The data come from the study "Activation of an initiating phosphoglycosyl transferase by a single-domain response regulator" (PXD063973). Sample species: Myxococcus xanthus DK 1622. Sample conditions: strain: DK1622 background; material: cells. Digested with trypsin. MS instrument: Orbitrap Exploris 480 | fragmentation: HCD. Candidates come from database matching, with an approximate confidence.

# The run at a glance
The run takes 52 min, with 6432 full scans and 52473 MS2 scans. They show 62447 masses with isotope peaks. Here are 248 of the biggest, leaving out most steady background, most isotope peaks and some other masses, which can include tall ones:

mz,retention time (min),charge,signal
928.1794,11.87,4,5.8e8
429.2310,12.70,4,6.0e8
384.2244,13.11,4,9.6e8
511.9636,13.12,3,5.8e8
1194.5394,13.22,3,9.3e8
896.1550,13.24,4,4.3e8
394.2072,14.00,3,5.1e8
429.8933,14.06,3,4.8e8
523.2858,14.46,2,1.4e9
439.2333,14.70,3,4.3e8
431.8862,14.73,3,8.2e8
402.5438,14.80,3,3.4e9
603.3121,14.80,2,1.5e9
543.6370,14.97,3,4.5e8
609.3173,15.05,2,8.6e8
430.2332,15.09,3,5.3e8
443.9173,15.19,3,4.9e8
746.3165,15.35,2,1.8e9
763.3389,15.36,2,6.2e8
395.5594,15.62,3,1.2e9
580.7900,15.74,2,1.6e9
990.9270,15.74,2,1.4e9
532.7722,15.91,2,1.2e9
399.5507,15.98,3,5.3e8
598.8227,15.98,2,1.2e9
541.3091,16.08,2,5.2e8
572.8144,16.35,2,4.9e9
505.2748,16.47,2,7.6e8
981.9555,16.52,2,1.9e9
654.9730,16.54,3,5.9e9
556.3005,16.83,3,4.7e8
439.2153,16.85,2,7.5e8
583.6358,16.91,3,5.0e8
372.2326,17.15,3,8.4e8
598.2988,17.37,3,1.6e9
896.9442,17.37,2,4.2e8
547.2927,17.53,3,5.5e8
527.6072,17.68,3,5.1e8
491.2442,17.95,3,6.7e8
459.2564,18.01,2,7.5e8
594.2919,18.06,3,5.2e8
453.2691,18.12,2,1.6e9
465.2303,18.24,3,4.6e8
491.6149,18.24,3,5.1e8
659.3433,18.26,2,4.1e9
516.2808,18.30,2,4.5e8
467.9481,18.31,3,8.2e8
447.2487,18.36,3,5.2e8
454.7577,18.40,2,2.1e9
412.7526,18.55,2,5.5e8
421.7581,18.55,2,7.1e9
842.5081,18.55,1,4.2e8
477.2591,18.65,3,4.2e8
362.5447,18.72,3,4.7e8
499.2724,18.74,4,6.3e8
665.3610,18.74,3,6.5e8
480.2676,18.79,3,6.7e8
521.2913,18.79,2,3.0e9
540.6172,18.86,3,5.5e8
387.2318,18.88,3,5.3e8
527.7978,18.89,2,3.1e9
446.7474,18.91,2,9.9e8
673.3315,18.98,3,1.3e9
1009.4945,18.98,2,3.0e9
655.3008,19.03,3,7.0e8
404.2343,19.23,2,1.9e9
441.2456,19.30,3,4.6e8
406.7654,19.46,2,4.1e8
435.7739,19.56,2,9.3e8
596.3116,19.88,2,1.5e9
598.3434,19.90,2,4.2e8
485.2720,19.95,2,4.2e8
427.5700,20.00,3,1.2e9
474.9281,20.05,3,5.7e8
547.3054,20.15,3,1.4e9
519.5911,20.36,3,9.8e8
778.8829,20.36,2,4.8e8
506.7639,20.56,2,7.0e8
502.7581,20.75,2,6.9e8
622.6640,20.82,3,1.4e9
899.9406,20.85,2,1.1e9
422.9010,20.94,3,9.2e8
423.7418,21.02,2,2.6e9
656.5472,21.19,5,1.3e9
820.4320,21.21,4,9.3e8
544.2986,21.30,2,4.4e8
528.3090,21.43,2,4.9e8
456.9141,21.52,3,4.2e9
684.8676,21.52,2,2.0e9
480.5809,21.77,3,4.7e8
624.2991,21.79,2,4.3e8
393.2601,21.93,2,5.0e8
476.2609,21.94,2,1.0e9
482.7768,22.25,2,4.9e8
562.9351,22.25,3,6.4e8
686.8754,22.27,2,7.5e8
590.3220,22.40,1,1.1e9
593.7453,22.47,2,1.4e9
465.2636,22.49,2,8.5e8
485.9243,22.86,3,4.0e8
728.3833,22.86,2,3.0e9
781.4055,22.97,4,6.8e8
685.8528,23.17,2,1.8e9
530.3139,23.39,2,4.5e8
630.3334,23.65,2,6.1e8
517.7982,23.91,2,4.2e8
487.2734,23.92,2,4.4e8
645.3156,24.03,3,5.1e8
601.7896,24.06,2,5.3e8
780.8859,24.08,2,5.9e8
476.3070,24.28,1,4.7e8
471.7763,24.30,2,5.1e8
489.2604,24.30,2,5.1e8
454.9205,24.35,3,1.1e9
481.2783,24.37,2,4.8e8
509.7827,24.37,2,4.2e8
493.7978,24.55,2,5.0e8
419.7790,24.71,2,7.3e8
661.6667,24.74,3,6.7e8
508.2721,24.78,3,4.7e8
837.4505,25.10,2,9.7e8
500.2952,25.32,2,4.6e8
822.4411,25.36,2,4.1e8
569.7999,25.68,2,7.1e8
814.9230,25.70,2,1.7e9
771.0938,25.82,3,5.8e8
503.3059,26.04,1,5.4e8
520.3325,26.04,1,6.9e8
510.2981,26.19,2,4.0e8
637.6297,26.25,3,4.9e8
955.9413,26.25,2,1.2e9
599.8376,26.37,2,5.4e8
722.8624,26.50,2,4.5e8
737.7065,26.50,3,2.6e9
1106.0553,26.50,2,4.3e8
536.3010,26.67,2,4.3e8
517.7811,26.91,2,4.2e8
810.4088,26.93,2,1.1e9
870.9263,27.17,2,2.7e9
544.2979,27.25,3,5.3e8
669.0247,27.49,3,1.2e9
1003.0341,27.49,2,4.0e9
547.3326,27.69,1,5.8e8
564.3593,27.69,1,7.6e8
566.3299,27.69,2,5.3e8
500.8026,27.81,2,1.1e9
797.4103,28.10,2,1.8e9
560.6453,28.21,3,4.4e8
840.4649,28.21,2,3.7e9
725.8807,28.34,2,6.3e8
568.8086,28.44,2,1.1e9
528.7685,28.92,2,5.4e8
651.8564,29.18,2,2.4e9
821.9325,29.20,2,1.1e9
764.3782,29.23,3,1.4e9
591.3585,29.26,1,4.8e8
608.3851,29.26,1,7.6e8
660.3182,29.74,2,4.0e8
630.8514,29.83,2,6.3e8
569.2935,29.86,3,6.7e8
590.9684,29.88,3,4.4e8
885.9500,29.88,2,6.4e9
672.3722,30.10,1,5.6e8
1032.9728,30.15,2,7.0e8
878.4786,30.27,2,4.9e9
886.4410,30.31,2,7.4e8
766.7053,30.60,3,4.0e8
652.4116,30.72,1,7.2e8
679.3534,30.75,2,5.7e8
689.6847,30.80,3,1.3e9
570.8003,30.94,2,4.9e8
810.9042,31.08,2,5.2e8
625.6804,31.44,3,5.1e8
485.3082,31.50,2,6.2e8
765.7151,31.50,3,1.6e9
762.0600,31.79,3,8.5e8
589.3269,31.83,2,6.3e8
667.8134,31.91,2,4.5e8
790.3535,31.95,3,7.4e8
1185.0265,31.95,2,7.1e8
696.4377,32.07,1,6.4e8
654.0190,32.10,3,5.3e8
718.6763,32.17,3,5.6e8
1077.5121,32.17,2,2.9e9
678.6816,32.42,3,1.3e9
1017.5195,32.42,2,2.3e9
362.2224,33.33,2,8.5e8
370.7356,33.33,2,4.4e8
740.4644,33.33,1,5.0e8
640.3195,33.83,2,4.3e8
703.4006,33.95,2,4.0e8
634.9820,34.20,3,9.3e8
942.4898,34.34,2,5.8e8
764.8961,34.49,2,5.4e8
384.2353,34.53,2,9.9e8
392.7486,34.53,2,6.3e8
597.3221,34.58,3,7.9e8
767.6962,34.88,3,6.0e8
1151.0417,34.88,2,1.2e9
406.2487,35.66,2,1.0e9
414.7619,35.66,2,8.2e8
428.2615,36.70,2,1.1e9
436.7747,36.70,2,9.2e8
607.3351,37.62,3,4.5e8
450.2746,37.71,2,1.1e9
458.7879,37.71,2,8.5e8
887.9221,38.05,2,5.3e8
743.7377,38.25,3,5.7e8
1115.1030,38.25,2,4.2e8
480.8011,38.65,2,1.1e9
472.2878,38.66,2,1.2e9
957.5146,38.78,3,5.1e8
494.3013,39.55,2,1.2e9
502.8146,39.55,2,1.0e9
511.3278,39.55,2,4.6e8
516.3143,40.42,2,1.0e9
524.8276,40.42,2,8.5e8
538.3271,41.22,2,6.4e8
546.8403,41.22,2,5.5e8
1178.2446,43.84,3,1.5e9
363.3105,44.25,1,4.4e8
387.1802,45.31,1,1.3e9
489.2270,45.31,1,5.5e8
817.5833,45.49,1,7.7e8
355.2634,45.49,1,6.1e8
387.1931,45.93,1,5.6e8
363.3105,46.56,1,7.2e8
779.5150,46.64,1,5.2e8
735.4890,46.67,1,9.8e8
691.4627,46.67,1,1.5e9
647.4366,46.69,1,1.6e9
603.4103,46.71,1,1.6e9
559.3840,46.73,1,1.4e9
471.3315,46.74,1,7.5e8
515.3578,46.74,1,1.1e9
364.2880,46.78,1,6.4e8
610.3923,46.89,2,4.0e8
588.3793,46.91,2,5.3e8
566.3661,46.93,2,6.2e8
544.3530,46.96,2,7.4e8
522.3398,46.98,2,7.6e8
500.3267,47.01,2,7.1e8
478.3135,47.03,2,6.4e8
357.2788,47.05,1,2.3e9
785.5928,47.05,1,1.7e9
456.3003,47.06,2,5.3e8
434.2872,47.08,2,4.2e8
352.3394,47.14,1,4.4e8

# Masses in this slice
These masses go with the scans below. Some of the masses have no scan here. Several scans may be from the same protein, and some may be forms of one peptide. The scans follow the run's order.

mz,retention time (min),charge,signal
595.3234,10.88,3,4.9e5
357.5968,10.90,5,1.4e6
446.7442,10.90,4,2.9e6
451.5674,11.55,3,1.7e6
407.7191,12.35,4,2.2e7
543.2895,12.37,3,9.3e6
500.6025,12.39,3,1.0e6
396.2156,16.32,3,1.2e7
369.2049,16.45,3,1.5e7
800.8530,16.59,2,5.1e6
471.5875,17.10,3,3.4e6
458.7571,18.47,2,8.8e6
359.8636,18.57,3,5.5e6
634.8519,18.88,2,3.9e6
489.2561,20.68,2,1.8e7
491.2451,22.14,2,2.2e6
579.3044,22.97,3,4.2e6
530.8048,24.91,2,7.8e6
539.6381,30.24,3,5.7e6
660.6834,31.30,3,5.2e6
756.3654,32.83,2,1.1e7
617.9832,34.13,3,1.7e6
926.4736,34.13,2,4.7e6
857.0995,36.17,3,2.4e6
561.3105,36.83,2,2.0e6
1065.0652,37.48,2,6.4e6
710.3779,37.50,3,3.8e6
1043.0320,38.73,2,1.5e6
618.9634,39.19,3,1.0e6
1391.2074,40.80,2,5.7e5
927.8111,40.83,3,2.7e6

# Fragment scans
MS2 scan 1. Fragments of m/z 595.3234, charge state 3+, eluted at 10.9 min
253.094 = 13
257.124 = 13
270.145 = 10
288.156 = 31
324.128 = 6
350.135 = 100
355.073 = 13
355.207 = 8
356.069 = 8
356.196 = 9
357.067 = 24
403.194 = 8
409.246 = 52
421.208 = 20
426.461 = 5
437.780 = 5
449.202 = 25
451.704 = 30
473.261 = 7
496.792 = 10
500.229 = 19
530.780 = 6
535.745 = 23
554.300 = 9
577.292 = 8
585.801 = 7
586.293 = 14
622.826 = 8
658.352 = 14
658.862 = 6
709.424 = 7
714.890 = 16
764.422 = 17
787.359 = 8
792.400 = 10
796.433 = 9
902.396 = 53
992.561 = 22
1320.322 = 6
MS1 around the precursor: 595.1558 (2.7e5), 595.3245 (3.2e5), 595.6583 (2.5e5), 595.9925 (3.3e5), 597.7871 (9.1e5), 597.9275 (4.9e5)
Putative peptide: GAQVIAHDPVSPHTAKR
ID confidence: 0.99
Source protein: UDP-glucose 6-dehydrogenase (MXAN_1048, Q1DDG4)
Explained peaks:
- y9, 992.561
- y14^2+, 764.422
- y13^2+, 714.890
- y12^2+, 658.352
- b3, 257.124
- b8, 792.400
- y9^2+, 496.792
- b4, 356.196
- y7, 796.433
- y10^2+, 554.300
- y11^2+, 622.826
- y6^2+, 355.207
- y6, 709.424
- AHD internal, 324.128

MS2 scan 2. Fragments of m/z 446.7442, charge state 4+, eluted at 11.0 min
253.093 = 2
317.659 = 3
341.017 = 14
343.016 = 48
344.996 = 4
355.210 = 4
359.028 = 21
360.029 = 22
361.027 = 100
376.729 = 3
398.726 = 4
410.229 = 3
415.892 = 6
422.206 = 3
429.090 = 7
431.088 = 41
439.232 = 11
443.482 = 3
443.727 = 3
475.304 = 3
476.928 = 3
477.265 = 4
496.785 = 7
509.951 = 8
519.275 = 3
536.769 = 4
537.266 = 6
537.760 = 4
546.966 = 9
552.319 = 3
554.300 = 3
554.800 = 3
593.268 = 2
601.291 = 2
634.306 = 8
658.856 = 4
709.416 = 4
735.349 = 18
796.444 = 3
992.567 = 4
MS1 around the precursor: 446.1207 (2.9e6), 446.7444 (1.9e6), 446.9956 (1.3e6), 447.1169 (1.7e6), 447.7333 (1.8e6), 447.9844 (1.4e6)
The same neutral mass as scan 1, at another charge and at about the same time. Shared peaks include scan 1's y6, y6^2+, y7, y9, y9^2+ and y10^2+.
Putative peptide: GAQVIAHDPVSPHTAKR
ID confidence: 0.90
Source protein: UDP-glucose 6-dehydrogenase (MXAN_1048, Q1DDG4)
Explained peaks:
- y12^3+, 439.232
- y14^3+, 509.951
- y9^2+, 496.785
- y9, 992.567
- y6, 709.416
- y7^2+, 398.726
- y13^3+ isotope, 477.265
- y6^2+, 355.210
- y7, 796.444
- y10^2+ isotope, 554.800
- y13^3+, 476.928
- y10^2+, 554.300
- y4, 475.304

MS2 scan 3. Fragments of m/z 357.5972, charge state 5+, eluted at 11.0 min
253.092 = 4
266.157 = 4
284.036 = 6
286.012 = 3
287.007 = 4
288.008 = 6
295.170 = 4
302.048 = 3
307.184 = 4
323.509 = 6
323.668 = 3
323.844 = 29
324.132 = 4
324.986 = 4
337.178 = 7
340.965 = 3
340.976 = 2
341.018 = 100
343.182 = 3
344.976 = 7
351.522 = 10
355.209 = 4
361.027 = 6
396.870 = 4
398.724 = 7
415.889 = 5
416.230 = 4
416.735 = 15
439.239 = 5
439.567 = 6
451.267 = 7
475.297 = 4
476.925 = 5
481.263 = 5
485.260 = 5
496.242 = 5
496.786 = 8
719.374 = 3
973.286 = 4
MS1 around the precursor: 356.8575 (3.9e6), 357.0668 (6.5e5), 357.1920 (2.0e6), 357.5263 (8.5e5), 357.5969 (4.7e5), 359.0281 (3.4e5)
Same neutral mass as scan 2, in a different charge state and at about the same time. Recurring here: that scan's y4, y6^2+, y7^2+, y9^2+, y12^3+ and y13^3+.
Putative peptide: GAQVIAHDPVSPHTAKR
ID confidence: 0.90
Source protein: UDP-glucose 6-dehydrogenase (MXAN_1048, Q1DDG4)
Explained peaks:
- y9^2+, 496.786
- y7^2+, 398.724
- b5-H2O, 451.267
- y12^3+, 439.239
- y13^3+, 476.925
- y7^3+, 266.157
- y4, 475.297
- y6^2+, 355.209

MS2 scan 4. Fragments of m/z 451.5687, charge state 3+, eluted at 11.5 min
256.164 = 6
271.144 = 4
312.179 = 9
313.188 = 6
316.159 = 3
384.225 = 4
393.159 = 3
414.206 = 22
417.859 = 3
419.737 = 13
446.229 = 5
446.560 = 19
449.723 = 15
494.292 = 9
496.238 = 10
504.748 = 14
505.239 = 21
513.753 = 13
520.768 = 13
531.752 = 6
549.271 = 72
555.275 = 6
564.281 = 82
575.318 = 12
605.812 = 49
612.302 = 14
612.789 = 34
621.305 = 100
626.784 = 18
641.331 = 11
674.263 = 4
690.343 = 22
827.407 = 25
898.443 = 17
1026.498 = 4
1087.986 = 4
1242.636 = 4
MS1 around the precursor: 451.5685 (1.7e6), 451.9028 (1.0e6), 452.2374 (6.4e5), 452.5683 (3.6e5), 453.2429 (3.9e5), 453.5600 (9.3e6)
Putative peptide: AALAQAHDTVEAR
ID confidence: 0.99
Source protein: DUF4340 domain-containing protein (MXAN_0446, Q1DF57)
Explained peaks:
- y10^2+, 549.271
- y11^2+, 605.812
- y7, 827.407
- y7^2+, 414.206
- y6, 690.343
- y9-NH3^2+, 505.239
- y8, 898.443
- y8^2+, 449.723
- y9-H2O^2+, 504.748
- y9^2+, 513.753
- y5, 575.318
- y12^2+, 641.331
- LAQ internal, 313.188
- b3, 256.164
- y9, 1026.498
- ALAQ internal, 384.225

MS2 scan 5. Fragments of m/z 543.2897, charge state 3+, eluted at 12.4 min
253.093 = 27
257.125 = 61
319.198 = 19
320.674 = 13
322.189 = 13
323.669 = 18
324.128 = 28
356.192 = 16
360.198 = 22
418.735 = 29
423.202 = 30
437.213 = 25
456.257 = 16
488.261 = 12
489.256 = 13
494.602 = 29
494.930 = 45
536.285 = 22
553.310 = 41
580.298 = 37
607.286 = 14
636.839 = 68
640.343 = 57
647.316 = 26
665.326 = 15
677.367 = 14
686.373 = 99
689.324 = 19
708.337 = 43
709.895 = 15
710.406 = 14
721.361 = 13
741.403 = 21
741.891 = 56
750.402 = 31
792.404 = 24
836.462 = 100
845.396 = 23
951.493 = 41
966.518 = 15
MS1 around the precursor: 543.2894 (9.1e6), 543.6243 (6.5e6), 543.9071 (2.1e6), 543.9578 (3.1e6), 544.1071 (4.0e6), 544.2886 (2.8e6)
Relative to scan 2, the neutral mass is about 156.10 Da lighter. Moved by the same mass, divided by the ion's charge: that scan's y4 to 319.198 (y3 here), y6 to 553.310 (y5 here), y7 to 640.343 (y6 here), y7^2+ to 320.674 (y6^2+ here), y9 to 836.462 (y8 here).
Putative peptide: GAQVIAHDPVSPHTAK
ID confidence: 0.99
Source protein: UDP-glucose 6-dehydrogenase (MXAN_1048, Q1DDG4)
Explained peaks:
- y8, 836.462
- y13^2+, 686.373
- y12^2+, 636.839
- b3, 257.125
- y6, 640.343
- y14-NH3^2+, 741.891
- y9, 951.493
- y5, 553.310
- y11^2+, 580.298
- y14^2+, 750.402
- SPHT internal, 423.202
- y8^2+, 418.735
- AHD internal, 324.128
- HD internal, 253.093
- IAHD internal, 437.213
- b8, 792.404
- y5-NH3, 536.285
- y14-H2O^2+, 741.403
- y3, 319.198
- b4, 356.192
- y4, 456.257
- b7, 677.367
- IAH internal, 322.189
- y6^2+, 320.674

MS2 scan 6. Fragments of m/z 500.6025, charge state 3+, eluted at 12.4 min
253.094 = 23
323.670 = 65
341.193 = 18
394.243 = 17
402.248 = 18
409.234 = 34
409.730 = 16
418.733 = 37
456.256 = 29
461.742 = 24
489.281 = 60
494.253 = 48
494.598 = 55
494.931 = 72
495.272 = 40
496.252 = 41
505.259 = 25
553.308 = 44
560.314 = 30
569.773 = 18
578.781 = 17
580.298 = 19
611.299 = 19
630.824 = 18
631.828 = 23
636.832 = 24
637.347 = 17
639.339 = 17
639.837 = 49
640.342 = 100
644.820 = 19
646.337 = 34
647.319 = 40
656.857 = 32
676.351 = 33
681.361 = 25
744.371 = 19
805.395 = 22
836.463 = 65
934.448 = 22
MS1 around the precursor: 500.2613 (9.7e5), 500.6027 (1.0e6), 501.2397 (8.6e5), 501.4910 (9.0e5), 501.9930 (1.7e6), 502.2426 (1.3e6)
Against scan 5, this peptide measures about 128.06 Da lighter. The two peak together, so the shorter may have broken off the longer in the ion source. Shared peaks include that scan's y4, y5, y6, y8, y8^2+, y11^2+ and y12^2+.
Putative peptide: QVIAHDPVSPHTAK
ID confidence: 0.90
Source protein: UDP-glucose 6-dehydrogenase (MXAN_1048, Q1DDG4)
Explained peaks:
- y6, 640.342
- precursor-NH3^3+, 494.931
- b6-H2O^2+, 323.670
- y8, 836.463
- precursor-H2O^3+, 494.598
- y5, 553.308
- b6-NH3, 647.319
- y8^2+, 418.733
- b6-H2O, 646.337
- y4, 456.256
- y12^2+, 636.832
- HD internal, 253.094
- b7-NH3, 744.371
- y11^2+, 580.298
- b4-H2O, 394.243
- y8-H2O^2+, 409.730

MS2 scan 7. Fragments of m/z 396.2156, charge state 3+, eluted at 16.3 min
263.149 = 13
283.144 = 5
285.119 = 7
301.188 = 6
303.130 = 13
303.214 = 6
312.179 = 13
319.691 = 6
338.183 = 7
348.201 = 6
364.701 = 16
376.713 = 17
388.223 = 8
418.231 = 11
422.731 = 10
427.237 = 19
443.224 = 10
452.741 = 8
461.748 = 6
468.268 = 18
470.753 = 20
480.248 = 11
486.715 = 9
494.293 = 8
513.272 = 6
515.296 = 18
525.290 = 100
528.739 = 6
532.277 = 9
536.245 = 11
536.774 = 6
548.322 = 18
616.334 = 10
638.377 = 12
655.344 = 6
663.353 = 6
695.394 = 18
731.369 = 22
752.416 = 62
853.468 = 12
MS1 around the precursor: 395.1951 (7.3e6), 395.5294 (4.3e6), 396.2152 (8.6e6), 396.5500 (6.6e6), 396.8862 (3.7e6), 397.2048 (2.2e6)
Putative peptide: VFSTGGIGGVHR
ID confidence: 0.99
Source protein: Pseudouridine-5'-phosphate glycosidase (psuG, Q1D739)
Explained peaks:
- y5, 525.290
- y8, 752.416
- y10^2+, 470.753
- y9^2+, 427.237
- y4, 468.268
- y7, 695.394
- y8^2+, 376.713
- STGG internal, 303.130
- y2, 312.179
- y5^2+, 263.149
- y6, 638.377
- y9, 853.468
- y9-H2O^2+, 418.231
- y6^2+, 319.691
- y10-H2O^2+, 461.748
- y7^2+, 348.201

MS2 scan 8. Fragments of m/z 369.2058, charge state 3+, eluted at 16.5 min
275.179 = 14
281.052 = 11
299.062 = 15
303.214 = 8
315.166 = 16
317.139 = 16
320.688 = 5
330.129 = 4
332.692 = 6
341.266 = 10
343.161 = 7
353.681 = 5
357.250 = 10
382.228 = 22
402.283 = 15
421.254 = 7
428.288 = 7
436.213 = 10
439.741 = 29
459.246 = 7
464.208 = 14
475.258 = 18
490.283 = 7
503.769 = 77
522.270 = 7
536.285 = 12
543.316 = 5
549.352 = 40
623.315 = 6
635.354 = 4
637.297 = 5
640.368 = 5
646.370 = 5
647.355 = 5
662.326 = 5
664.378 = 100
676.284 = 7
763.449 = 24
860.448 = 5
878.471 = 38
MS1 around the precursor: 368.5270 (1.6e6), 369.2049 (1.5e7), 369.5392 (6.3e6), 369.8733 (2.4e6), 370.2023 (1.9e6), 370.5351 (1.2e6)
Putative peptide: VGADVDFVRK
ID confidence: 0.99
Source protein: UDP-glucose 6-dehydrogenase (MXAN_1048, Q1DDG4)
Explained peaks:
- y5, 664.378
- y9^2+, 503.769
- y4, 549.352
- y7, 878.471
- y7^2+, 439.741
- y6, 763.449
- y6^2+, 382.228
- y8^2+, 475.258
- a4, 315.166
- y3, 402.283
- y4^2+, 275.179
- y2, 303.214
- b4, 343.161
- y5^2+, 332.692
- y5-NH3, 647.355
- y5-H2O, 646.370
- DVD internal, 330.129

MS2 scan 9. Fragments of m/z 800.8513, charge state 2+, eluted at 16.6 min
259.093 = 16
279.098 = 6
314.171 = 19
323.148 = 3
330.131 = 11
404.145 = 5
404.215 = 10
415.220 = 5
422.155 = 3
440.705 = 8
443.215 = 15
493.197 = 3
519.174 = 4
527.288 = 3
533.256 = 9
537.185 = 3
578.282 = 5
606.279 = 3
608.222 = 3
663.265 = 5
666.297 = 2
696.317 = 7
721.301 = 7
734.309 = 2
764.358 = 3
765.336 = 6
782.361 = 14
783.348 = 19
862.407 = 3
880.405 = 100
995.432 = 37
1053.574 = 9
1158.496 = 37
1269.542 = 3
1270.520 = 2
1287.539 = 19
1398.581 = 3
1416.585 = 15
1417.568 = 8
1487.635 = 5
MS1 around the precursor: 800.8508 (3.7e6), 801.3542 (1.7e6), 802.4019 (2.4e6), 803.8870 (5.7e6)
Putative peptide: LAEEYDPSYEGEAK
ID confidence: 0.99
Source protein: Uncharacterized protein TP-0789 domain-containing protein (MXAN_2427, Q1D9M6)
Explained peaks:
- y8, 880.405
- y9, 995.432
- y10, 1158.496
- y11, 1287.539
- b3, 314.171
- y7, 783.348
- EE internal, 259.093
- b4, 443.215
- y12, 1416.585
- AEE internal, 330.131
- y4, 404.215
- y5, 533.256
- y8^2+, 440.705
- b6, 721.301
- y6, 696.317
- y7-H2O, 765.336
- YD internal, 279.098
- y13, 1487.635
- EEY-H2O internal, 404.145
- a5, 578.282
- a4, 415.220
- PSYEGE internal, 663.265
- EEYD internal, 537.185
- EEY internal, 422.155
- y12-H2O, 1398.581
- b5, 606.279
- y11-H2O, 1269.542
- y11-NH3, 1270.520

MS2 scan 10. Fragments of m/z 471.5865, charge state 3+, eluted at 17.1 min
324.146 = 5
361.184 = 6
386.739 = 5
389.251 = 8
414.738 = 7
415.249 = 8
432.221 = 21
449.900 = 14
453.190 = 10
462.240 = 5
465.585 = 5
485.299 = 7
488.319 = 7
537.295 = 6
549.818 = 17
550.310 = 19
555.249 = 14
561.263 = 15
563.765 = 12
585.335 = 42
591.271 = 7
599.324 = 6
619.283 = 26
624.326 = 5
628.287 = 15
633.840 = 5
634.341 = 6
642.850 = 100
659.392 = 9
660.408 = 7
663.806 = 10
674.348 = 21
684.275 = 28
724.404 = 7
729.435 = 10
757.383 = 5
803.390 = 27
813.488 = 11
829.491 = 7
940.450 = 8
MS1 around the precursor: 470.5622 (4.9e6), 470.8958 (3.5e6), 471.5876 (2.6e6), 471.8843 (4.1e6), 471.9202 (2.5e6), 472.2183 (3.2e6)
Putative peptide: GADAERPEVVTLR
ID confidence: 0.99
Source protein: Conserved domain protein (MXAN_5036, Q1D2D2)
Explained peaks:
- y11^2+, 642.850
- y10^2+, 585.335
- y9^2+, 549.818
- y7, 813.488
- y3, 389.251
- y8^2+, 485.299
- y4, 488.319
- y11-NH3^2+, 634.341
- y11-H2O^2+, 633.840
- precursor-H2O^3+, 465.585
Likely also present: SAEWHELEAEGR, 3+, precursor 471.88. Ions: y3 361.184, y4 432.221, y5 561.263, y6 674.348, y7 803.390, y8 940.450

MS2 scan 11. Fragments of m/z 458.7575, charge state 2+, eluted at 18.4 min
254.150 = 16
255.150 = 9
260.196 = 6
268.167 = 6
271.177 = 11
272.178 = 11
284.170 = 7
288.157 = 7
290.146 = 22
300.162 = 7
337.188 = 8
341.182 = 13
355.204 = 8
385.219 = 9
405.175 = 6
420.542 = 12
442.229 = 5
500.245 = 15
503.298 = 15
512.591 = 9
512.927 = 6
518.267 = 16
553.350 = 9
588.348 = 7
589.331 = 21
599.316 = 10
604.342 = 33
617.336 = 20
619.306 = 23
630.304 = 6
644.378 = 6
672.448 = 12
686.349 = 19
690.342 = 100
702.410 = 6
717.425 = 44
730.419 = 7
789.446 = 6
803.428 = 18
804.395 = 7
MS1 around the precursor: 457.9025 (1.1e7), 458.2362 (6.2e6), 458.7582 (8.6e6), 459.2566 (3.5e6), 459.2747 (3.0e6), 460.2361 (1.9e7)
Putative peptide: LLATIDDR
ID confidence: 0.99
Source protein: Uncharacterized protein TP-0789 domain-containing protein (MXAN_2427, Q1D9M6)
Explained peaks:
- y6, 690.342
- y5, 619.306
- y2, 290.146
- y7, 803.428
- y4-H2O, 500.245
- y3, 405.175
Likely also present: LPGVTSMSVDTHK, 3+, precursor 457.90. Ions: b3 268.167, y2 284.170, y3 385.219, y5 599.316, y6 686.349

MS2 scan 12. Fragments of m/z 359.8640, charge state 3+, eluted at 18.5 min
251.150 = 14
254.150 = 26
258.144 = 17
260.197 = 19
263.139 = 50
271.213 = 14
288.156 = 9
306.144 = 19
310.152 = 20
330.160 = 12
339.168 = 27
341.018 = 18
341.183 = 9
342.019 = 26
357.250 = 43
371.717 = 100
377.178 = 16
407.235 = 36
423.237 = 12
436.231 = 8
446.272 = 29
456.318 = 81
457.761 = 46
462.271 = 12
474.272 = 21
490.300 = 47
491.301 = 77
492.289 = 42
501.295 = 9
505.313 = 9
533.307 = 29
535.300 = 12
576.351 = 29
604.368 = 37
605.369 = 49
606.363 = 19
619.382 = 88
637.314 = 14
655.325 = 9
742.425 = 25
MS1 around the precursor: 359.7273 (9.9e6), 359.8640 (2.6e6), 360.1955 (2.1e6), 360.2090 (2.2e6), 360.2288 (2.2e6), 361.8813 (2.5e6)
Putative peptide: YTAHLMTLK
ID confidence: 0.99
Source protein: Uncharacterized protein TP-0789 domain-containing protein (MXAN_2427, Q1D9M6)
Explained peaks:
- y6^2+, 371.717
- y5, 605.369
- y8^2+, 457.761
- y4, 492.289
- y7^2+, 407.235
- y6, 742.425
- y4-H2O, 474.272
- TAH internal, 310.152
- y2, 260.197
- TAHL internal, 423.237

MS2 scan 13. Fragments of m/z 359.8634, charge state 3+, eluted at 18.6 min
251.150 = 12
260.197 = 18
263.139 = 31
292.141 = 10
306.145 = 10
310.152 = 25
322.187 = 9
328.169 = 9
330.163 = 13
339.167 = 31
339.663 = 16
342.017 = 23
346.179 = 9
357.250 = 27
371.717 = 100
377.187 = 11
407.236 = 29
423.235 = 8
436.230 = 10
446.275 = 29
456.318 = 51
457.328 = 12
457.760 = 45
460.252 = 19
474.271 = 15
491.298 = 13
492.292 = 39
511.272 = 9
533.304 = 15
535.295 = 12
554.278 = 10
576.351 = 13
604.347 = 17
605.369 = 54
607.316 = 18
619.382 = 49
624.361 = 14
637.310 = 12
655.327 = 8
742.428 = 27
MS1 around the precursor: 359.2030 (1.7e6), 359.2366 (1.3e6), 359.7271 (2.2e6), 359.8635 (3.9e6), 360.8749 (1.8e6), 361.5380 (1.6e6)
The same precursor as scan 12 and at about the same time. Shared peaks include scan 12's y2, y5, y6, y6^2+, y7^2+ and y8^2+.
Putative peptide: YTAHLMTLK
ID confidence: 0.99
Source protein: Uncharacterized protein TP-0789 domain-containing protein (MXAN_2427, Q1D9M6)
Explained peaks:
- y6^2+, 371.717
- y5, 605.369
- y8^2+, 457.760
- y7^2+, 407.236
- y6, 742.428
- TAH internal, 310.152
- y2, 260.197
- y4-H2O, 474.271
- TAH-H2O internal, 292.141
- LMT internal, 346.179
- LMT-H2O internal, 328.169
- AHL internal, 322.187
- TAHL internal, 423.235

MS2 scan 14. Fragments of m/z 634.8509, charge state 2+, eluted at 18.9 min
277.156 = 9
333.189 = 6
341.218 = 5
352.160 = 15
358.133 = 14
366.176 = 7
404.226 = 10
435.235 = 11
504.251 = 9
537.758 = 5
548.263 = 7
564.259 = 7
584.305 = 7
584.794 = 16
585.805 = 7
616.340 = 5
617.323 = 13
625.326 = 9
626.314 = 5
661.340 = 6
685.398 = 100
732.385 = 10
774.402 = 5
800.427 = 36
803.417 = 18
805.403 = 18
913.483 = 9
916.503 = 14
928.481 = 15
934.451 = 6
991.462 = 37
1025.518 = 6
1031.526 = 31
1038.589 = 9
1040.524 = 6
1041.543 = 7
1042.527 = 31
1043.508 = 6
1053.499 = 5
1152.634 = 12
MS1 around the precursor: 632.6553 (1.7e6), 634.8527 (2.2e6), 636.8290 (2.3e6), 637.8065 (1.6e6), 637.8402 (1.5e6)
Putative peptide: LLNQDPALASAR
ID confidence: 0.99
Source protein: Conserved domain protein (MXAN_5036, Q1D2D2)
Explained peaks:
- y7, 685.398
- y8, 800.427
- y10, 1042.527
- y9, 928.481
- NQD internal, 358.133
- y4, 404.226
- b5, 584.305
- y3, 333.189
- b3, 341.218

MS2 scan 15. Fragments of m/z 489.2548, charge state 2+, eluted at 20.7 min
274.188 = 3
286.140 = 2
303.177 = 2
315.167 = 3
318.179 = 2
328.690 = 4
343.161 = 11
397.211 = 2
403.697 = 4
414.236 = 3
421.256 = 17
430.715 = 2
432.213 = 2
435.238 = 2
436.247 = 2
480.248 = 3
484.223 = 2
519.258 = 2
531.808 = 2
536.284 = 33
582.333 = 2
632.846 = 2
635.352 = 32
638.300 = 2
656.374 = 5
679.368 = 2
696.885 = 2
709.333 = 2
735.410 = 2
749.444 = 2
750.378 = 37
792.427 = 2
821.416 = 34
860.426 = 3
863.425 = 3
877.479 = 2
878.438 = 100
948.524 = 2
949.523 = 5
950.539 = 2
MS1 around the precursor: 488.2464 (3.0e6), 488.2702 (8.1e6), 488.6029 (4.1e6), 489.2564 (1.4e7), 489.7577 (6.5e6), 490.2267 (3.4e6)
Compared with scan 8, the neutral mass is about 128.10 Da lighter. Recurring here: that scan's b4. Moved by the same mass, divided by the ion's charge: that scan's y3 to 274.188 (y2 here), y4 to 421.256 (y3 here), y5 to 536.284 (y4 here), y6 to 635.352 (y5 here), y6^2+ to 318.179 (y5^2+ here).
Putative peptide: VGADVDFVR
ID confidence: 0.99
Source protein: UDP-glucose 6-dehydrogenase (MXAN_1048, Q1DDG4)
Explained peaks:
- y8, 878.438
- y6, 750.378
- y7, 821.416
- y4, 536.284
- y5, 635.352
- y3, 421.256
- b4, 343.161
- a4, 315.167
- precursor-H2O^2+, 480.248
- y2, 274.188
- y8-H2O, 860.426
- y8-H2O^2+, 430.715
- y5^2+, 318.179
- ADV internal, 286.140
- y4-NH3, 519.258

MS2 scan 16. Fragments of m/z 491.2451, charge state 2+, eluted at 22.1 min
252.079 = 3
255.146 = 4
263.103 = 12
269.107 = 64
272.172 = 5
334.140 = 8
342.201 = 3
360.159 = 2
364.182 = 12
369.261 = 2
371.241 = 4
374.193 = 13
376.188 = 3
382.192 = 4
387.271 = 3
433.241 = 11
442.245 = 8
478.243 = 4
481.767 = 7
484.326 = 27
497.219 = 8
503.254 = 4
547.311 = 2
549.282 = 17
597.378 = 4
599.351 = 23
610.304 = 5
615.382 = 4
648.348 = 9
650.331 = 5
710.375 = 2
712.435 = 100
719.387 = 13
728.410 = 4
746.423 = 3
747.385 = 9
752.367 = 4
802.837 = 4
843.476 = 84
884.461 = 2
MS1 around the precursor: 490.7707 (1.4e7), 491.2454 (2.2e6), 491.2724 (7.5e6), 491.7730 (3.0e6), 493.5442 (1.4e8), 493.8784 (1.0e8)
Putative peptide: DFAVAMATR
ID confidence: 0.90
Source protein: Pseudouridine-5'-phosphate glycosidase (psuG, Q1D739)
Explained peaks:
- y5, 549.282
- y7, 719.387
- b2, 263.103
- y6, 648.348
- b3, 334.140
- y4, 478.243

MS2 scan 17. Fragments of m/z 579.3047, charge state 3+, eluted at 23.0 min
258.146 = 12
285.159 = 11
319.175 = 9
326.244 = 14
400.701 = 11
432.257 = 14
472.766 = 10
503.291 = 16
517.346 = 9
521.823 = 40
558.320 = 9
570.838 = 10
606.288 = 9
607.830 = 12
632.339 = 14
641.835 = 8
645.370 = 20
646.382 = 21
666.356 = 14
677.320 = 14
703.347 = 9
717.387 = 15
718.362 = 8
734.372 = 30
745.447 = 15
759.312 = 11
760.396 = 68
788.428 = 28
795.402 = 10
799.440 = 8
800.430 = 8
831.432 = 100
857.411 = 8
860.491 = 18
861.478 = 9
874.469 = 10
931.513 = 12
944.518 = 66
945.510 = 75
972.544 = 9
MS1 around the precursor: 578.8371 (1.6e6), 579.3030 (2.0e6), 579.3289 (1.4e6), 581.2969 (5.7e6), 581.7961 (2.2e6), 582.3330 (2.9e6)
Putative peptide: ASGNILKQEEYALSGR
ID confidence: 0.90
Source protein: Uncharacterized protein TP-0789 domain-containing protein (MXAN_2427, Q1D9M6)
Explained peaks:
- y5, 503.291
- y4, 432.257
- y6, 666.356
- y7, 795.402
- y3, 319.175

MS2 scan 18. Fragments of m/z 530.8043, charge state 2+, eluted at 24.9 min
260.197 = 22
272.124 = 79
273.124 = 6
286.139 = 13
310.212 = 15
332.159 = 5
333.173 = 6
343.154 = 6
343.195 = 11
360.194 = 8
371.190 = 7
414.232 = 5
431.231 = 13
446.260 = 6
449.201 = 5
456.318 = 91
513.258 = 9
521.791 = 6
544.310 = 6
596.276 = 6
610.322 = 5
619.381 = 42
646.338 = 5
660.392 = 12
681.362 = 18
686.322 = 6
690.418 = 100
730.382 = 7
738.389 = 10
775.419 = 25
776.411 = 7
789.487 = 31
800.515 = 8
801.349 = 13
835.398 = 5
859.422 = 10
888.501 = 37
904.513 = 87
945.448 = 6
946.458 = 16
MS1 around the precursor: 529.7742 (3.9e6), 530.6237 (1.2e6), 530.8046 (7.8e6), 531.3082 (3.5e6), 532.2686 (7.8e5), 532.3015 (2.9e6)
Putative peptide: GVDVAYPVLK
ID confidence: 0.99
Source protein: Uncharacterized protein TP-0789 domain-containing protein (MXAN_2427, Q1D9M6)
Explained peaks:
- y6, 690.418
- y4, 456.318
- y8, 904.513
- b3, 272.124
- y5, 619.381
- y7, 789.487
- y2, 260.197
- PVL internal, 310.212
- DVA internal, 286.139
- VAYP internal, 431.231
- a4, 343.195
- YPV internal, 360.194
- b4, 371.190
- AYP internal, 332.159
- DVAY internal, 449.201

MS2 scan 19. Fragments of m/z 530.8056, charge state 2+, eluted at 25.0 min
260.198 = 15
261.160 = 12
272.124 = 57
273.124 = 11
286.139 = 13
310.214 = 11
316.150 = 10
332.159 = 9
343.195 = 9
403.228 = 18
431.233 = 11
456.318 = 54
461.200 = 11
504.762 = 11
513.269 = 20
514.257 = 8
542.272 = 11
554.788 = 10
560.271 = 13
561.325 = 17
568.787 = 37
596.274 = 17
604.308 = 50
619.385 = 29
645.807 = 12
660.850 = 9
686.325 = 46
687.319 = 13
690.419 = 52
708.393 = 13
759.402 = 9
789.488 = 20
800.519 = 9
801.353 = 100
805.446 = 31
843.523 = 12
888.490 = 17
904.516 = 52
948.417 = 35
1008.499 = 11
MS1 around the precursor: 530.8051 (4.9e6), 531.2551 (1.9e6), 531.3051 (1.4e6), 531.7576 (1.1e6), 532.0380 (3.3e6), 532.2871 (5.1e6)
The same precursor as scan 18 and at about the same time. Recurring here: that scan's b3, y2, y4, y5, y6, y7 and y8.
Putative peptide: GVDVAYPVLK
ID confidence: 0.99
Source protein: Uncharacterized protein TP-0789 domain-containing protein (MXAN_2427, Q1D9M6)
Explained peaks:
- b3, 272.124
- y4, 456.318
- y8, 904.516
- y6, 690.419
- y5, 619.385
- y7, 789.488
- y2, 260.198
- DVA internal, 286.139
- PVL internal, 310.214
- AYP internal, 332.159

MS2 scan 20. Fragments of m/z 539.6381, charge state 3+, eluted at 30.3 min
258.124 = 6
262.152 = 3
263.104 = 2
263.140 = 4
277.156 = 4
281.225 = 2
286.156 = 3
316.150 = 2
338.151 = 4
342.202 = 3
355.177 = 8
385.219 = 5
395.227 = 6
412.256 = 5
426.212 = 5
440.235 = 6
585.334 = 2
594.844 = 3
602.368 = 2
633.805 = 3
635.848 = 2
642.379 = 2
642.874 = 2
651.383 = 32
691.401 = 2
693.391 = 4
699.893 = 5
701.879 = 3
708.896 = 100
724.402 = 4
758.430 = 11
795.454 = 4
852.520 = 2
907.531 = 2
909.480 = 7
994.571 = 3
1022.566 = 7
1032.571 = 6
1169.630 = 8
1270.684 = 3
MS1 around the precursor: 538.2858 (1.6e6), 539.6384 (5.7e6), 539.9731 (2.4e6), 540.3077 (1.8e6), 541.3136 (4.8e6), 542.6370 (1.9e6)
Putative peptide: TVDLRPLEANLFTK
ID confidence: 0.99
Source protein: Uncharacterized protein TP-0789 domain-containing protein (MXAN_2427, Q1D9M6)
Explained peaks:
- y12^2+, 708.896
- y11^2+, 651.383
- y13^2+, 758.430
- y9, 1032.571
- y3, 395.227
- y12-H2O^2+, 699.893
- DLR internal, 385.219
- y6, 693.391
- y10^2+, 594.844
- y11-NH3^2+, 642.874
- b5, 585.334
- y11-H2O^2+, 642.379
- b3, 316.150

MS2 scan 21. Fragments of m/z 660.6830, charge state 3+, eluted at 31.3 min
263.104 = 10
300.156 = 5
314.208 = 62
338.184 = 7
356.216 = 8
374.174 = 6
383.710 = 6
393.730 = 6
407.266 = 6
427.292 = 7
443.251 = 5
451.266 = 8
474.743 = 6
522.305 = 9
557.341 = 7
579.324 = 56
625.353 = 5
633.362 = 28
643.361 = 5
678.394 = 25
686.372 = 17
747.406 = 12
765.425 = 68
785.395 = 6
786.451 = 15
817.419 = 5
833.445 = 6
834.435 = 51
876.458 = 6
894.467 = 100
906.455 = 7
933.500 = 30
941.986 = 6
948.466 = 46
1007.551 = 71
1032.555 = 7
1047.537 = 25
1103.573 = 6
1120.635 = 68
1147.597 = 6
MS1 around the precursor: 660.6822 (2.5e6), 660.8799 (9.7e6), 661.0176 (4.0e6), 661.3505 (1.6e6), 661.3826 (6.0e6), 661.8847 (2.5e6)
Putative peptide: KVTDIEFDVVSNPEFLK
ID confidence: 0.99
Source protein: UDP-glucose 6-dehydrogenase (MXAN_1048, Q1DDG4)
Explained peaks:
- y7, 834.435
- b8, 948.466
- y8, 933.500
- y5, 633.362
- b9, 1047.537
- b6, 686.372
- y6, 747.406
- y3, 407.266
- b8^2+, 474.743
- y10, 1147.597
- b7, 833.445
- PEF internal, 374.174
- y7-NH3, 817.419
Likely also present: TVLLESVGALYR, 2+, precursor 660.88. Ions: b3 314.208, y2 338.184, b4 427.292, y3 451.266, y4 522.305, y5 579.324, y6 678.394, y7 765.425, y8 894.467, y9 1007.551, y10 1120.635

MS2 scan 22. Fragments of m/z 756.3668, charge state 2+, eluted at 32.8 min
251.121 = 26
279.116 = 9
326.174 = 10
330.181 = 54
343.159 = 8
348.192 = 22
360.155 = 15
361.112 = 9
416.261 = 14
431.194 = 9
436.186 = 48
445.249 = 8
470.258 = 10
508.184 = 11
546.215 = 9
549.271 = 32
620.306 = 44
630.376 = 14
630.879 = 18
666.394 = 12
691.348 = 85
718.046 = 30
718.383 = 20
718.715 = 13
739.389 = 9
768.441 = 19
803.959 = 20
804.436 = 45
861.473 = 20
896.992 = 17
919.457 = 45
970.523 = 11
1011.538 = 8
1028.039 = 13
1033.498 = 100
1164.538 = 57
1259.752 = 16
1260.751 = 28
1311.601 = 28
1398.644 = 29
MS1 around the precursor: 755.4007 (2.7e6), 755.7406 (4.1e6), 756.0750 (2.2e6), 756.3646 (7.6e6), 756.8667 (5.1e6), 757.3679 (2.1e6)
Putative peptide: ISFMNDIAALC[Carbamidomethyl]EK
ID confidence: 0.99
Source protein: UDP-glucose 6-dehydrogenase (MXAN_1048, Q1DDG4)
Explained peaks:
- y9, 1033.498
- y6, 691.348
- y10, 1164.538
- b3-H2O, 330.181
- y3, 436.186
- y7, 804.436
- y8, 919.457
- y5, 620.306
- y4, 549.271
- y12, 1398.644
- y11, 1311.601
- FM-CO internal, 251.121
- b3, 348.192
- FMND internal, 508.184
- FM internal, 279.116
- NDI internal, 343.159

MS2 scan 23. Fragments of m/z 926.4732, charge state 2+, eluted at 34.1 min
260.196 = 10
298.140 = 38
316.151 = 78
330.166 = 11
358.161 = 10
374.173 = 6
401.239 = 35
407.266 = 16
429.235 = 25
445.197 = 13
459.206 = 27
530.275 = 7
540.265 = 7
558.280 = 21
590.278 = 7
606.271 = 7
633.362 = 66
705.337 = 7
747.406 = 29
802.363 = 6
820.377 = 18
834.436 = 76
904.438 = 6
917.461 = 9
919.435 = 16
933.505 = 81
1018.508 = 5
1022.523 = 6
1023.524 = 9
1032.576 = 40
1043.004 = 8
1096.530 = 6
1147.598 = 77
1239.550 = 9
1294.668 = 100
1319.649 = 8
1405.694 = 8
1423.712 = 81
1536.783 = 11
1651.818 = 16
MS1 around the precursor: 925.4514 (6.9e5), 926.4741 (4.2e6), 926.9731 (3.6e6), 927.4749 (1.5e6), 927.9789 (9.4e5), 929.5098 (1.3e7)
Compared with scan 21, this peptide measures about 128.10 Da lighter. Shared peaks include that scan's y3, y5, y6, y7, y8 and y10. Shifted by that mass: scan 21's b6 to 558.280 (b5 here), b7 to 705.337 (b6 here), b8 to 820.377 (b7 here), b9 to 919.435 (b8 here).
Putative peptide: VTDIEFDVVSNPEFLK
ID confidence: 0.99
Source protein: UDP-glucose 6-dehydrogenase (MXAN_1048, Q1DDG4)
Explained peaks:
- y11, 1294.668
- y8, 933.505
- y12, 1423.712
- b3, 316.151
- y10, 1147.598
- y7, 834.436
- y5, 633.362
- y9, 1032.576
- b3-H2O, 298.140
- a4, 401.239
- y6, 747.406
- TDIE internal, 459.206
- b4, 429.235
- b5, 558.280
- b7, 820.377
- y14, 1651.818
- y3, 407.266
- b8, 919.435
- y13, 1536.783
- TDI internal, 330.166
- y2, 260.196
- DIE internal, 358.161
- precursor-H2O^2+, 917.461
- y12-H2O, 1405.694
- b6, 705.337
- b5-H2O, 540.265
- b7-H2O, 802.363
- PEF internal, 374.173
- b9, 1018.508

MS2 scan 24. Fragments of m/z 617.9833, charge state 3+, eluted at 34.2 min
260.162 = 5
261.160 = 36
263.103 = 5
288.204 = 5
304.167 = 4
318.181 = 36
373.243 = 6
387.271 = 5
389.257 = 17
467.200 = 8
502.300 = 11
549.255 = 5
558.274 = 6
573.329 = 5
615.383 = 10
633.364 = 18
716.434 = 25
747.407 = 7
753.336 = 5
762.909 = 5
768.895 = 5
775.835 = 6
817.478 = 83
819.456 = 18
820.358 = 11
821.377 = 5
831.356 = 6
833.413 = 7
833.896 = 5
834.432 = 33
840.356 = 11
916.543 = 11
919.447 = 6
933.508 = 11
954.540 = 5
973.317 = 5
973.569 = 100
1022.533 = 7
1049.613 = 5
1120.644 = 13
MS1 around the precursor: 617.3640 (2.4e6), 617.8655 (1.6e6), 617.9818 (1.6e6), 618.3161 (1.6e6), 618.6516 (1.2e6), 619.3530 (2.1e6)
Same neutral mass as scan 23, in a different charge state and at about the same time. The peaks in common include scan 23's b5, b7, b8, y5, y6, y7 and y8.
Putative peptide: VTDIEFDVVSNPEFLK
ID confidence: 0.90
Source protein: UDP-glucose 6-dehydrogenase (MXAN_1048, Q1DDG4)
Explained peaks:
- y7, 834.432
- y5, 633.364
- y3-H2O, 389.257
- y8, 933.508
- b7, 820.358
- y6, 747.407
- b5, 558.274
- b8, 919.447
- y13^2+, 768.895

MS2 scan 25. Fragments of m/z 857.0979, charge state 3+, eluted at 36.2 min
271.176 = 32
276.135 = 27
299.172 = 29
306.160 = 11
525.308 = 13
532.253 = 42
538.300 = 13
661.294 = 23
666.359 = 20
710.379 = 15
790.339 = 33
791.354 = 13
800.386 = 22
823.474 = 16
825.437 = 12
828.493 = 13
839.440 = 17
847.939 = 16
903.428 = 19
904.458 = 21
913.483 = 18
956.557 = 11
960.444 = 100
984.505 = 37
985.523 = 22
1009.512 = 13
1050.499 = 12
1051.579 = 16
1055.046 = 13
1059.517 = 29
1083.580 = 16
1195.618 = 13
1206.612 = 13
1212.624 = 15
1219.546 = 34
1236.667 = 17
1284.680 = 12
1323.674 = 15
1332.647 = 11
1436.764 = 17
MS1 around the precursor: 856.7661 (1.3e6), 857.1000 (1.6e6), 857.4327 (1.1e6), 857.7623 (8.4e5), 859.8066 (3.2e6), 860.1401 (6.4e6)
Putative peptide: AGAVPAATAIIDGQLC[Carbamidomethyl]VGLEEPEMR with an M+1 precursor
ID confidence: 0.99
Source protein: Pseudouridine-5'-phosphate glycosidase (psuG, Q1D739)
Explained peaks:
- y8, 960.444
- y4, 532.253
- y10, 1219.546
- y6, 790.339
- a4, 271.176
- y9, 1059.517
- b4, 299.172
- y5, 661.294
- y7, 903.428
- b14, 1236.667
- b12, 1051.579
- b10, 823.474
- b9, 710.379
- PAATAI internal, 525.308
- b7, 538.300
- y2, 306.160
- y11, 1332.647

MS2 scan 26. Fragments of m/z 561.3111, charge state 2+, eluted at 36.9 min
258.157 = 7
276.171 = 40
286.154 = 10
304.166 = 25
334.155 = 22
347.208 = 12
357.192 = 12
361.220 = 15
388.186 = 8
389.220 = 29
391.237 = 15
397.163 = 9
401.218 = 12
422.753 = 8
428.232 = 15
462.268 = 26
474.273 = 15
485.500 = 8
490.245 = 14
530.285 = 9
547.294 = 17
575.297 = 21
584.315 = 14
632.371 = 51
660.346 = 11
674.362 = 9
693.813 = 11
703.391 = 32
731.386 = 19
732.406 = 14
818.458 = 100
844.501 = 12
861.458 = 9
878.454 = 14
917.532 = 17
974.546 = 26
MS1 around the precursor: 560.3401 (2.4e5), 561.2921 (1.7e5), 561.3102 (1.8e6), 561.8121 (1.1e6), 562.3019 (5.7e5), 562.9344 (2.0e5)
Putative peptide: FGVWGLAFKP
ID confidence: 0.99
Source protein: UDP-glucose 6-dehydrogenase (MXAN_1048, Q1DDG4)
Explained peaks:
- y7, 818.458
- y6, 632.371
- a3, 276.171
- a7, 703.391
- GLAF internal, 389.220
- y9, 974.546
- y4, 462.268
- b3, 304.166
- b7, 731.386
- y8, 917.532
- y3, 391.237
- WGLA internal, 428.232
- b8, 878.454
- b4, 490.245
- WGL internal, 357.192
- y7-NH3^2+, 401.218
- AFK internal, 347.208
- b6, 660.346
- b3-H2O, 286.154

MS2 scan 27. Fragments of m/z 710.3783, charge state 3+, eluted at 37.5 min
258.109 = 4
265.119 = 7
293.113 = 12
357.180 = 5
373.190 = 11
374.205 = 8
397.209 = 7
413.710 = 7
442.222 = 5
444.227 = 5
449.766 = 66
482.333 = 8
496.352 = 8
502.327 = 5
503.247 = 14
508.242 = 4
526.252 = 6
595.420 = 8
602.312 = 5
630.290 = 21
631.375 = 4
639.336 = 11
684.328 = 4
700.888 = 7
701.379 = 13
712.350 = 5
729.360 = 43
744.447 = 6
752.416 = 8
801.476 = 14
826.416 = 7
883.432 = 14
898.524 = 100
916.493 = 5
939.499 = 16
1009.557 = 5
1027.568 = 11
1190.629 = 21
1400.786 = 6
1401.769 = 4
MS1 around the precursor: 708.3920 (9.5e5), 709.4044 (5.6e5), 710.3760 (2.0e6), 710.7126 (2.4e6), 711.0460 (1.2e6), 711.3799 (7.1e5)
Putative peptide: MLQAGEVPIYEPGLEELIK
ID confidence: 0.99
Source protein: UDP-glucose 6-dehydrogenase (MXAN_1048, Q1DDG4)
Explained peaks:
- y8, 898.524
- y8^2+, 449.766
- b7, 729.360
- y10, 1190.629
- b6, 630.290
- b9, 939.499
- y7, 801.476
- PIYE internal, 503.247
- YE internal, 293.113
- b3, 373.190
- y9, 1027.568
- PGLEEL internal, 639.336
- PIY internal, 374.205
- y12^2+, 700.888
- YE-CO internal, 265.119
- b8, 826.416
- EPGL internal, 397.209
- PGLEE internal, 526.252
- y6, 744.447
- y9-H2O, 1009.557
- b4, 444.227
- y4, 502.327
- AGE internal, 258.109

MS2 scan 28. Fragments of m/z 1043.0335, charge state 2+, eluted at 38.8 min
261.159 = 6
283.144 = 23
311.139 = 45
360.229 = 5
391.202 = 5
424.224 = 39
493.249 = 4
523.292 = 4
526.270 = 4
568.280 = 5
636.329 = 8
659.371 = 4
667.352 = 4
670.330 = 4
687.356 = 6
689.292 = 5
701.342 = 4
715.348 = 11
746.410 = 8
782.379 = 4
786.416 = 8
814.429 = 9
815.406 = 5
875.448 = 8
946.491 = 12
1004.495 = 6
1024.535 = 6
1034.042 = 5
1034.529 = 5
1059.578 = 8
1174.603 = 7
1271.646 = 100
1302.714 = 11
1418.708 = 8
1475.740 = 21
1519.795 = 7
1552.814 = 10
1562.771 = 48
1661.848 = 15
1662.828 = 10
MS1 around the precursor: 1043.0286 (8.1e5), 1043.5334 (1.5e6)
Putative peptide: YFLVSGFPDLAESDLNAVK
ID confidence: 0.99
Source protein: Conserved domain protein (MXAN_5036, Q1D2D2)
Explained peaks:
- y12, 1271.646
- y15, 1562.771
- b2, 311.139
- b3, 424.224
- a2, 283.144
- y14, 1475.740
- y16, 1661.848
- y9, 946.491
- b7, 814.429
- y8, 875.448
- y13, 1418.708
- y10, 1059.578
- a7, 786.416
- y7, 746.410
- y12^2+, 636.329
- y11, 1174.603
- FL internal, 261.159
- precursor-NH3^2+, 1034.529
- FLV internal, 360.229
- precursor-H2O^2+, 1034.042
- y6, 659.371
- y13-NH3^2+, 701.342
- b4, 523.292
- b6, 667.352

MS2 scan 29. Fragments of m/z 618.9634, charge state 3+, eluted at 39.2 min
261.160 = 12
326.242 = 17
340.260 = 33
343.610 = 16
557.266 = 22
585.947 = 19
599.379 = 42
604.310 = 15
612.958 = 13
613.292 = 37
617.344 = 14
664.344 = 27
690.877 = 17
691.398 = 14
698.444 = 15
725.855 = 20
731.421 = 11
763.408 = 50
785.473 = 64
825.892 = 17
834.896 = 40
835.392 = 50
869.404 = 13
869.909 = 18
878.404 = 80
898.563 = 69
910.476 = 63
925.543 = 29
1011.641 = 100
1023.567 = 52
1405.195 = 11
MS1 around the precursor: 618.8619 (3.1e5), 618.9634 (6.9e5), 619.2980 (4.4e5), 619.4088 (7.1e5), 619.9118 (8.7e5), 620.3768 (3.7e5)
Putative peptide: no reliable match

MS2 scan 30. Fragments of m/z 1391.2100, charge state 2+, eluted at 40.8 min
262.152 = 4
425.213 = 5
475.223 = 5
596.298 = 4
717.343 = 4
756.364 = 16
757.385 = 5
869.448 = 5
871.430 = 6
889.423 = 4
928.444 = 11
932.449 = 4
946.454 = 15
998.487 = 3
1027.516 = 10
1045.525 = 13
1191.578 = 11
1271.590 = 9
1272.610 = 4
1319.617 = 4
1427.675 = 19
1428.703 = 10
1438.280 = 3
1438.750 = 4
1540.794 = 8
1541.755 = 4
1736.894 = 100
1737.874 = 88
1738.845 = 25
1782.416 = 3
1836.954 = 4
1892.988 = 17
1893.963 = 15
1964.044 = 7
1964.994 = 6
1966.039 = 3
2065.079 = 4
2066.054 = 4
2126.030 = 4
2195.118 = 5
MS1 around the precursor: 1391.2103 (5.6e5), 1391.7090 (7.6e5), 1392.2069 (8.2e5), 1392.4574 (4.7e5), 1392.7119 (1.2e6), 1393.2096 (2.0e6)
Putative peptide: TMELLETAGVPVIGVGTDELPSFYSR
ID confidence: 0.99
Source protein: Pseudouridine-5'-phosphate glycosidase (psuG, Q1D739)
Explained peaks:
- y16, 1736.894
- y13, 1427.675
- y18, 1892.988
- y6, 756.364
- b9, 946.454
- b10, 1045.525
- b9-H2O, 928.444
- b10-H2O, 1027.516
- y11, 1271.590
- y14, 1540.794
- y19, 1964.044
- b8-H2O, 871.430
- y3, 425.213
- y7, 869.448
- b4, 475.223
- b6, 717.343
- b8, 889.423
- y20, 2065.079
- y2, 262.152
- y8, 998.487

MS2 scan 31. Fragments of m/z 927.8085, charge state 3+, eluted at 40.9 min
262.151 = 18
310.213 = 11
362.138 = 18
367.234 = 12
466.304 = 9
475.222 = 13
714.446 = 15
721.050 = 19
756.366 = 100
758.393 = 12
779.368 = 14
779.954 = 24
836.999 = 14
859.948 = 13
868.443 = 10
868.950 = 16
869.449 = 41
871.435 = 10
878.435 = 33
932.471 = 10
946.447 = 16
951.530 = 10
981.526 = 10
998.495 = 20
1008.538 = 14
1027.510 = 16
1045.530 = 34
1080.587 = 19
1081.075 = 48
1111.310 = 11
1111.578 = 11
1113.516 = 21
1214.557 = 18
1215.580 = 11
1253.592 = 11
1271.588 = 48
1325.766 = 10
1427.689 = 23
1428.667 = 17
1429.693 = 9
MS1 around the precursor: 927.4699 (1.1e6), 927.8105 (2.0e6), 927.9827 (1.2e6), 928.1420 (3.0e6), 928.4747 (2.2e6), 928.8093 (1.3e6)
Same neutral mass as scan 30, at another charge and at about the same time. Recurring here: scan 30's b9, b10, y2, y6, y7, y8, y11 and y13.
Putative peptide: TMELLETAGVPVIGVGTDELPSFYSR
ID confidence: 0.90
Source protein: Pseudouridine-5'-phosphate glycosidase (psuG, Q1D739)
Explained peaks:
- y6, 756.366
- y11, 1271.588
- y7, 869.449
- b10, 1045.530
- y13, 1427.689
- y9, 1113.516
- y8, 998.495
- y10, 1214.557
- b3, 362.138
- y2, 262.151
- b9, 946.447
- y16^2+, 868.950
- b10-H2O, 1027.510
- y16-H2O^2+, 859.948
- b4, 475.222
- PVIG internal, 367.234
- y11-H2O, 1253.592
- PVI internal, 310.213
- b8-H2O, 871.435
- PVIGV internal, 466.304

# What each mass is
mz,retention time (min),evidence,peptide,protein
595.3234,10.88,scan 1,GAQVIAHDPVSPHTAKR,UDP-glucose 6-dehydrogenase (Q1DDG4)
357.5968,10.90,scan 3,GAQVIAHDPVSPHTAKR,UDP-glucose 6-dehydrogenase (Q1DDG4)
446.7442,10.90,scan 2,GAQVIAHDPVSPHTAKR,UDP-glucose 6-dehydrogenase (Q1DDG4)
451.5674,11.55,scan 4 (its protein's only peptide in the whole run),AALAQAHDTVEAR,DUF4340 domain-containing protein (Q1DF57) (rests on one peptide)
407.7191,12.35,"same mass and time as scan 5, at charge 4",GAQVIAHDPVSPHTAK,UDP-glucose 6-dehydrogenase (Q1DDG4)
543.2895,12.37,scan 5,GAQVIAHDPVSPHTAK,UDP-glucose 6-dehydrogenase (Q1DDG4)
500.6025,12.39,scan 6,QVIAHDPVSPHTAK,UDP-glucose 6-dehydrogenase (Q1DDG4)
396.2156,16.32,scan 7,VFSTGGIGGVHR,psuG
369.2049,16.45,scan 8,VGADVDFVRK,UDP-glucose 6-dehydrogenase (Q1DDG4)
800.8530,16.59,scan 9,LAEEYDPSYEGEAK,Uncharacterized protein TP-0789 domain-containing protein (Q1D9M6)
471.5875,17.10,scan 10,GADAERPEVVTLR,Conserved domain protein (Q1D2D2)
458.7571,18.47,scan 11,LLATIDDR,Uncharacterized protein TP-0789 domain-containing protein (Q1D9M6)
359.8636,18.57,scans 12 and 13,YTAHLMTLK,Uncharacterized protein TP-0789 domain-containing protein (Q1D9M6)
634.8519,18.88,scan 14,LLNQDPALASAR,Conserved domain protein (Q1D2D2)
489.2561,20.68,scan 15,VGADVDFVR,UDP-glucose 6-dehydrogenase (Q1DDG4)
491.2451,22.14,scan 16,DFAVAMATR,psuG
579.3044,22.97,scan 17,ASGNILKQEEYALSGR,Uncharacterized protein TP-0789 domain-containing protein (Q1D9M6)
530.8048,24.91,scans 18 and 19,GVDVAYPVLK,Uncharacterized protein TP-0789 domain-containing protein (Q1D9M6)
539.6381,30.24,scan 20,TVDLRPLEANLFTK,Uncharacterized protein TP-0789 domain-containing protein (Q1D9M6)
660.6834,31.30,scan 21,KVTDIEFDVVSNPEFLK,UDP-glucose 6-dehydrogenase (Q1DDG4)
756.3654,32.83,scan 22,ISFMNDIAALC[Carbamidomethyl]EK,UDP-glucose 6-dehydrogenase (Q1DDG4)
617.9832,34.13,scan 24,VTDIEFDVVSNPEFLK,UDP-glucose 6-dehydrogenase (Q1DDG4)
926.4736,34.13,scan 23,VTDIEFDVVSNPEFLK,UDP-glucose 6-dehydrogenase (Q1DDG4)
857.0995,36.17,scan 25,AGAVPAATAIIDGQLC[Carbamidomethyl]VGLEEPEMR with an M+1 precursor,psuG
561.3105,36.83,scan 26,FGVWGLAFKP,UDP-glucose 6-dehydrogenase (Q1DDG4)
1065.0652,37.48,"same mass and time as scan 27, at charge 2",MLQAGEVPIYEPGLEELIK,UDP-glucose 6-dehydrogenase (Q1DDG4)
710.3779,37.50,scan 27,MLQAGEVPIYEPGLEELIK,UDP-glucose 6-dehydrogenase (Q1DDG4)
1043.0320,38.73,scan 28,YFLVSGFPDLAESDLNAVK,Conserved domain protein (Q1D2D2)
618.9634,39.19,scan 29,not assigned,-
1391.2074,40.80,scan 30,TMELLETAGVPVIGVGTDELPSFYSR,psuG
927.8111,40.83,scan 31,TMELLETAGVPVIGVGTDELPSFYSR,psuG

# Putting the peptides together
- Scans 1, 2, 3, 5, 6, 8, 15, 21, 22, 23, 24, 26 and 27: 10 peptides of UDP-glucose 6-dehydrogenase (MXAN_1048, Q1DDG4). These scans cover residues 38-56, 136-152, 216-238, 313-322 and 343-359 of its 432 residues.
- Scans 7, 16, 25, 30 and 31: 4 peptides of Pseudouridine-5'-phosphate glycosidase (psuG, Q1D739). These scans cover residues 50-74, 90-98, 119-130 and 166-191 of its 303 residues.
- Scans 9, 11, 12, 13, 17, 18, 19 and 20: 6 peptides of Uncharacterized protein TP-0789 domain-containing protein (MXAN_2427, Q1D9M6). These scans cover residues 33-40, 134-147, 151-159, 163-172, 178-193 and 239-252 of its 260 residues.
- Scans 10, 14 and 28: 3 peptides of Conserved domain protein (MXAN_5036, Q1D2D2). These scans cover residues 198-209 and 215-246 of its 441 residues.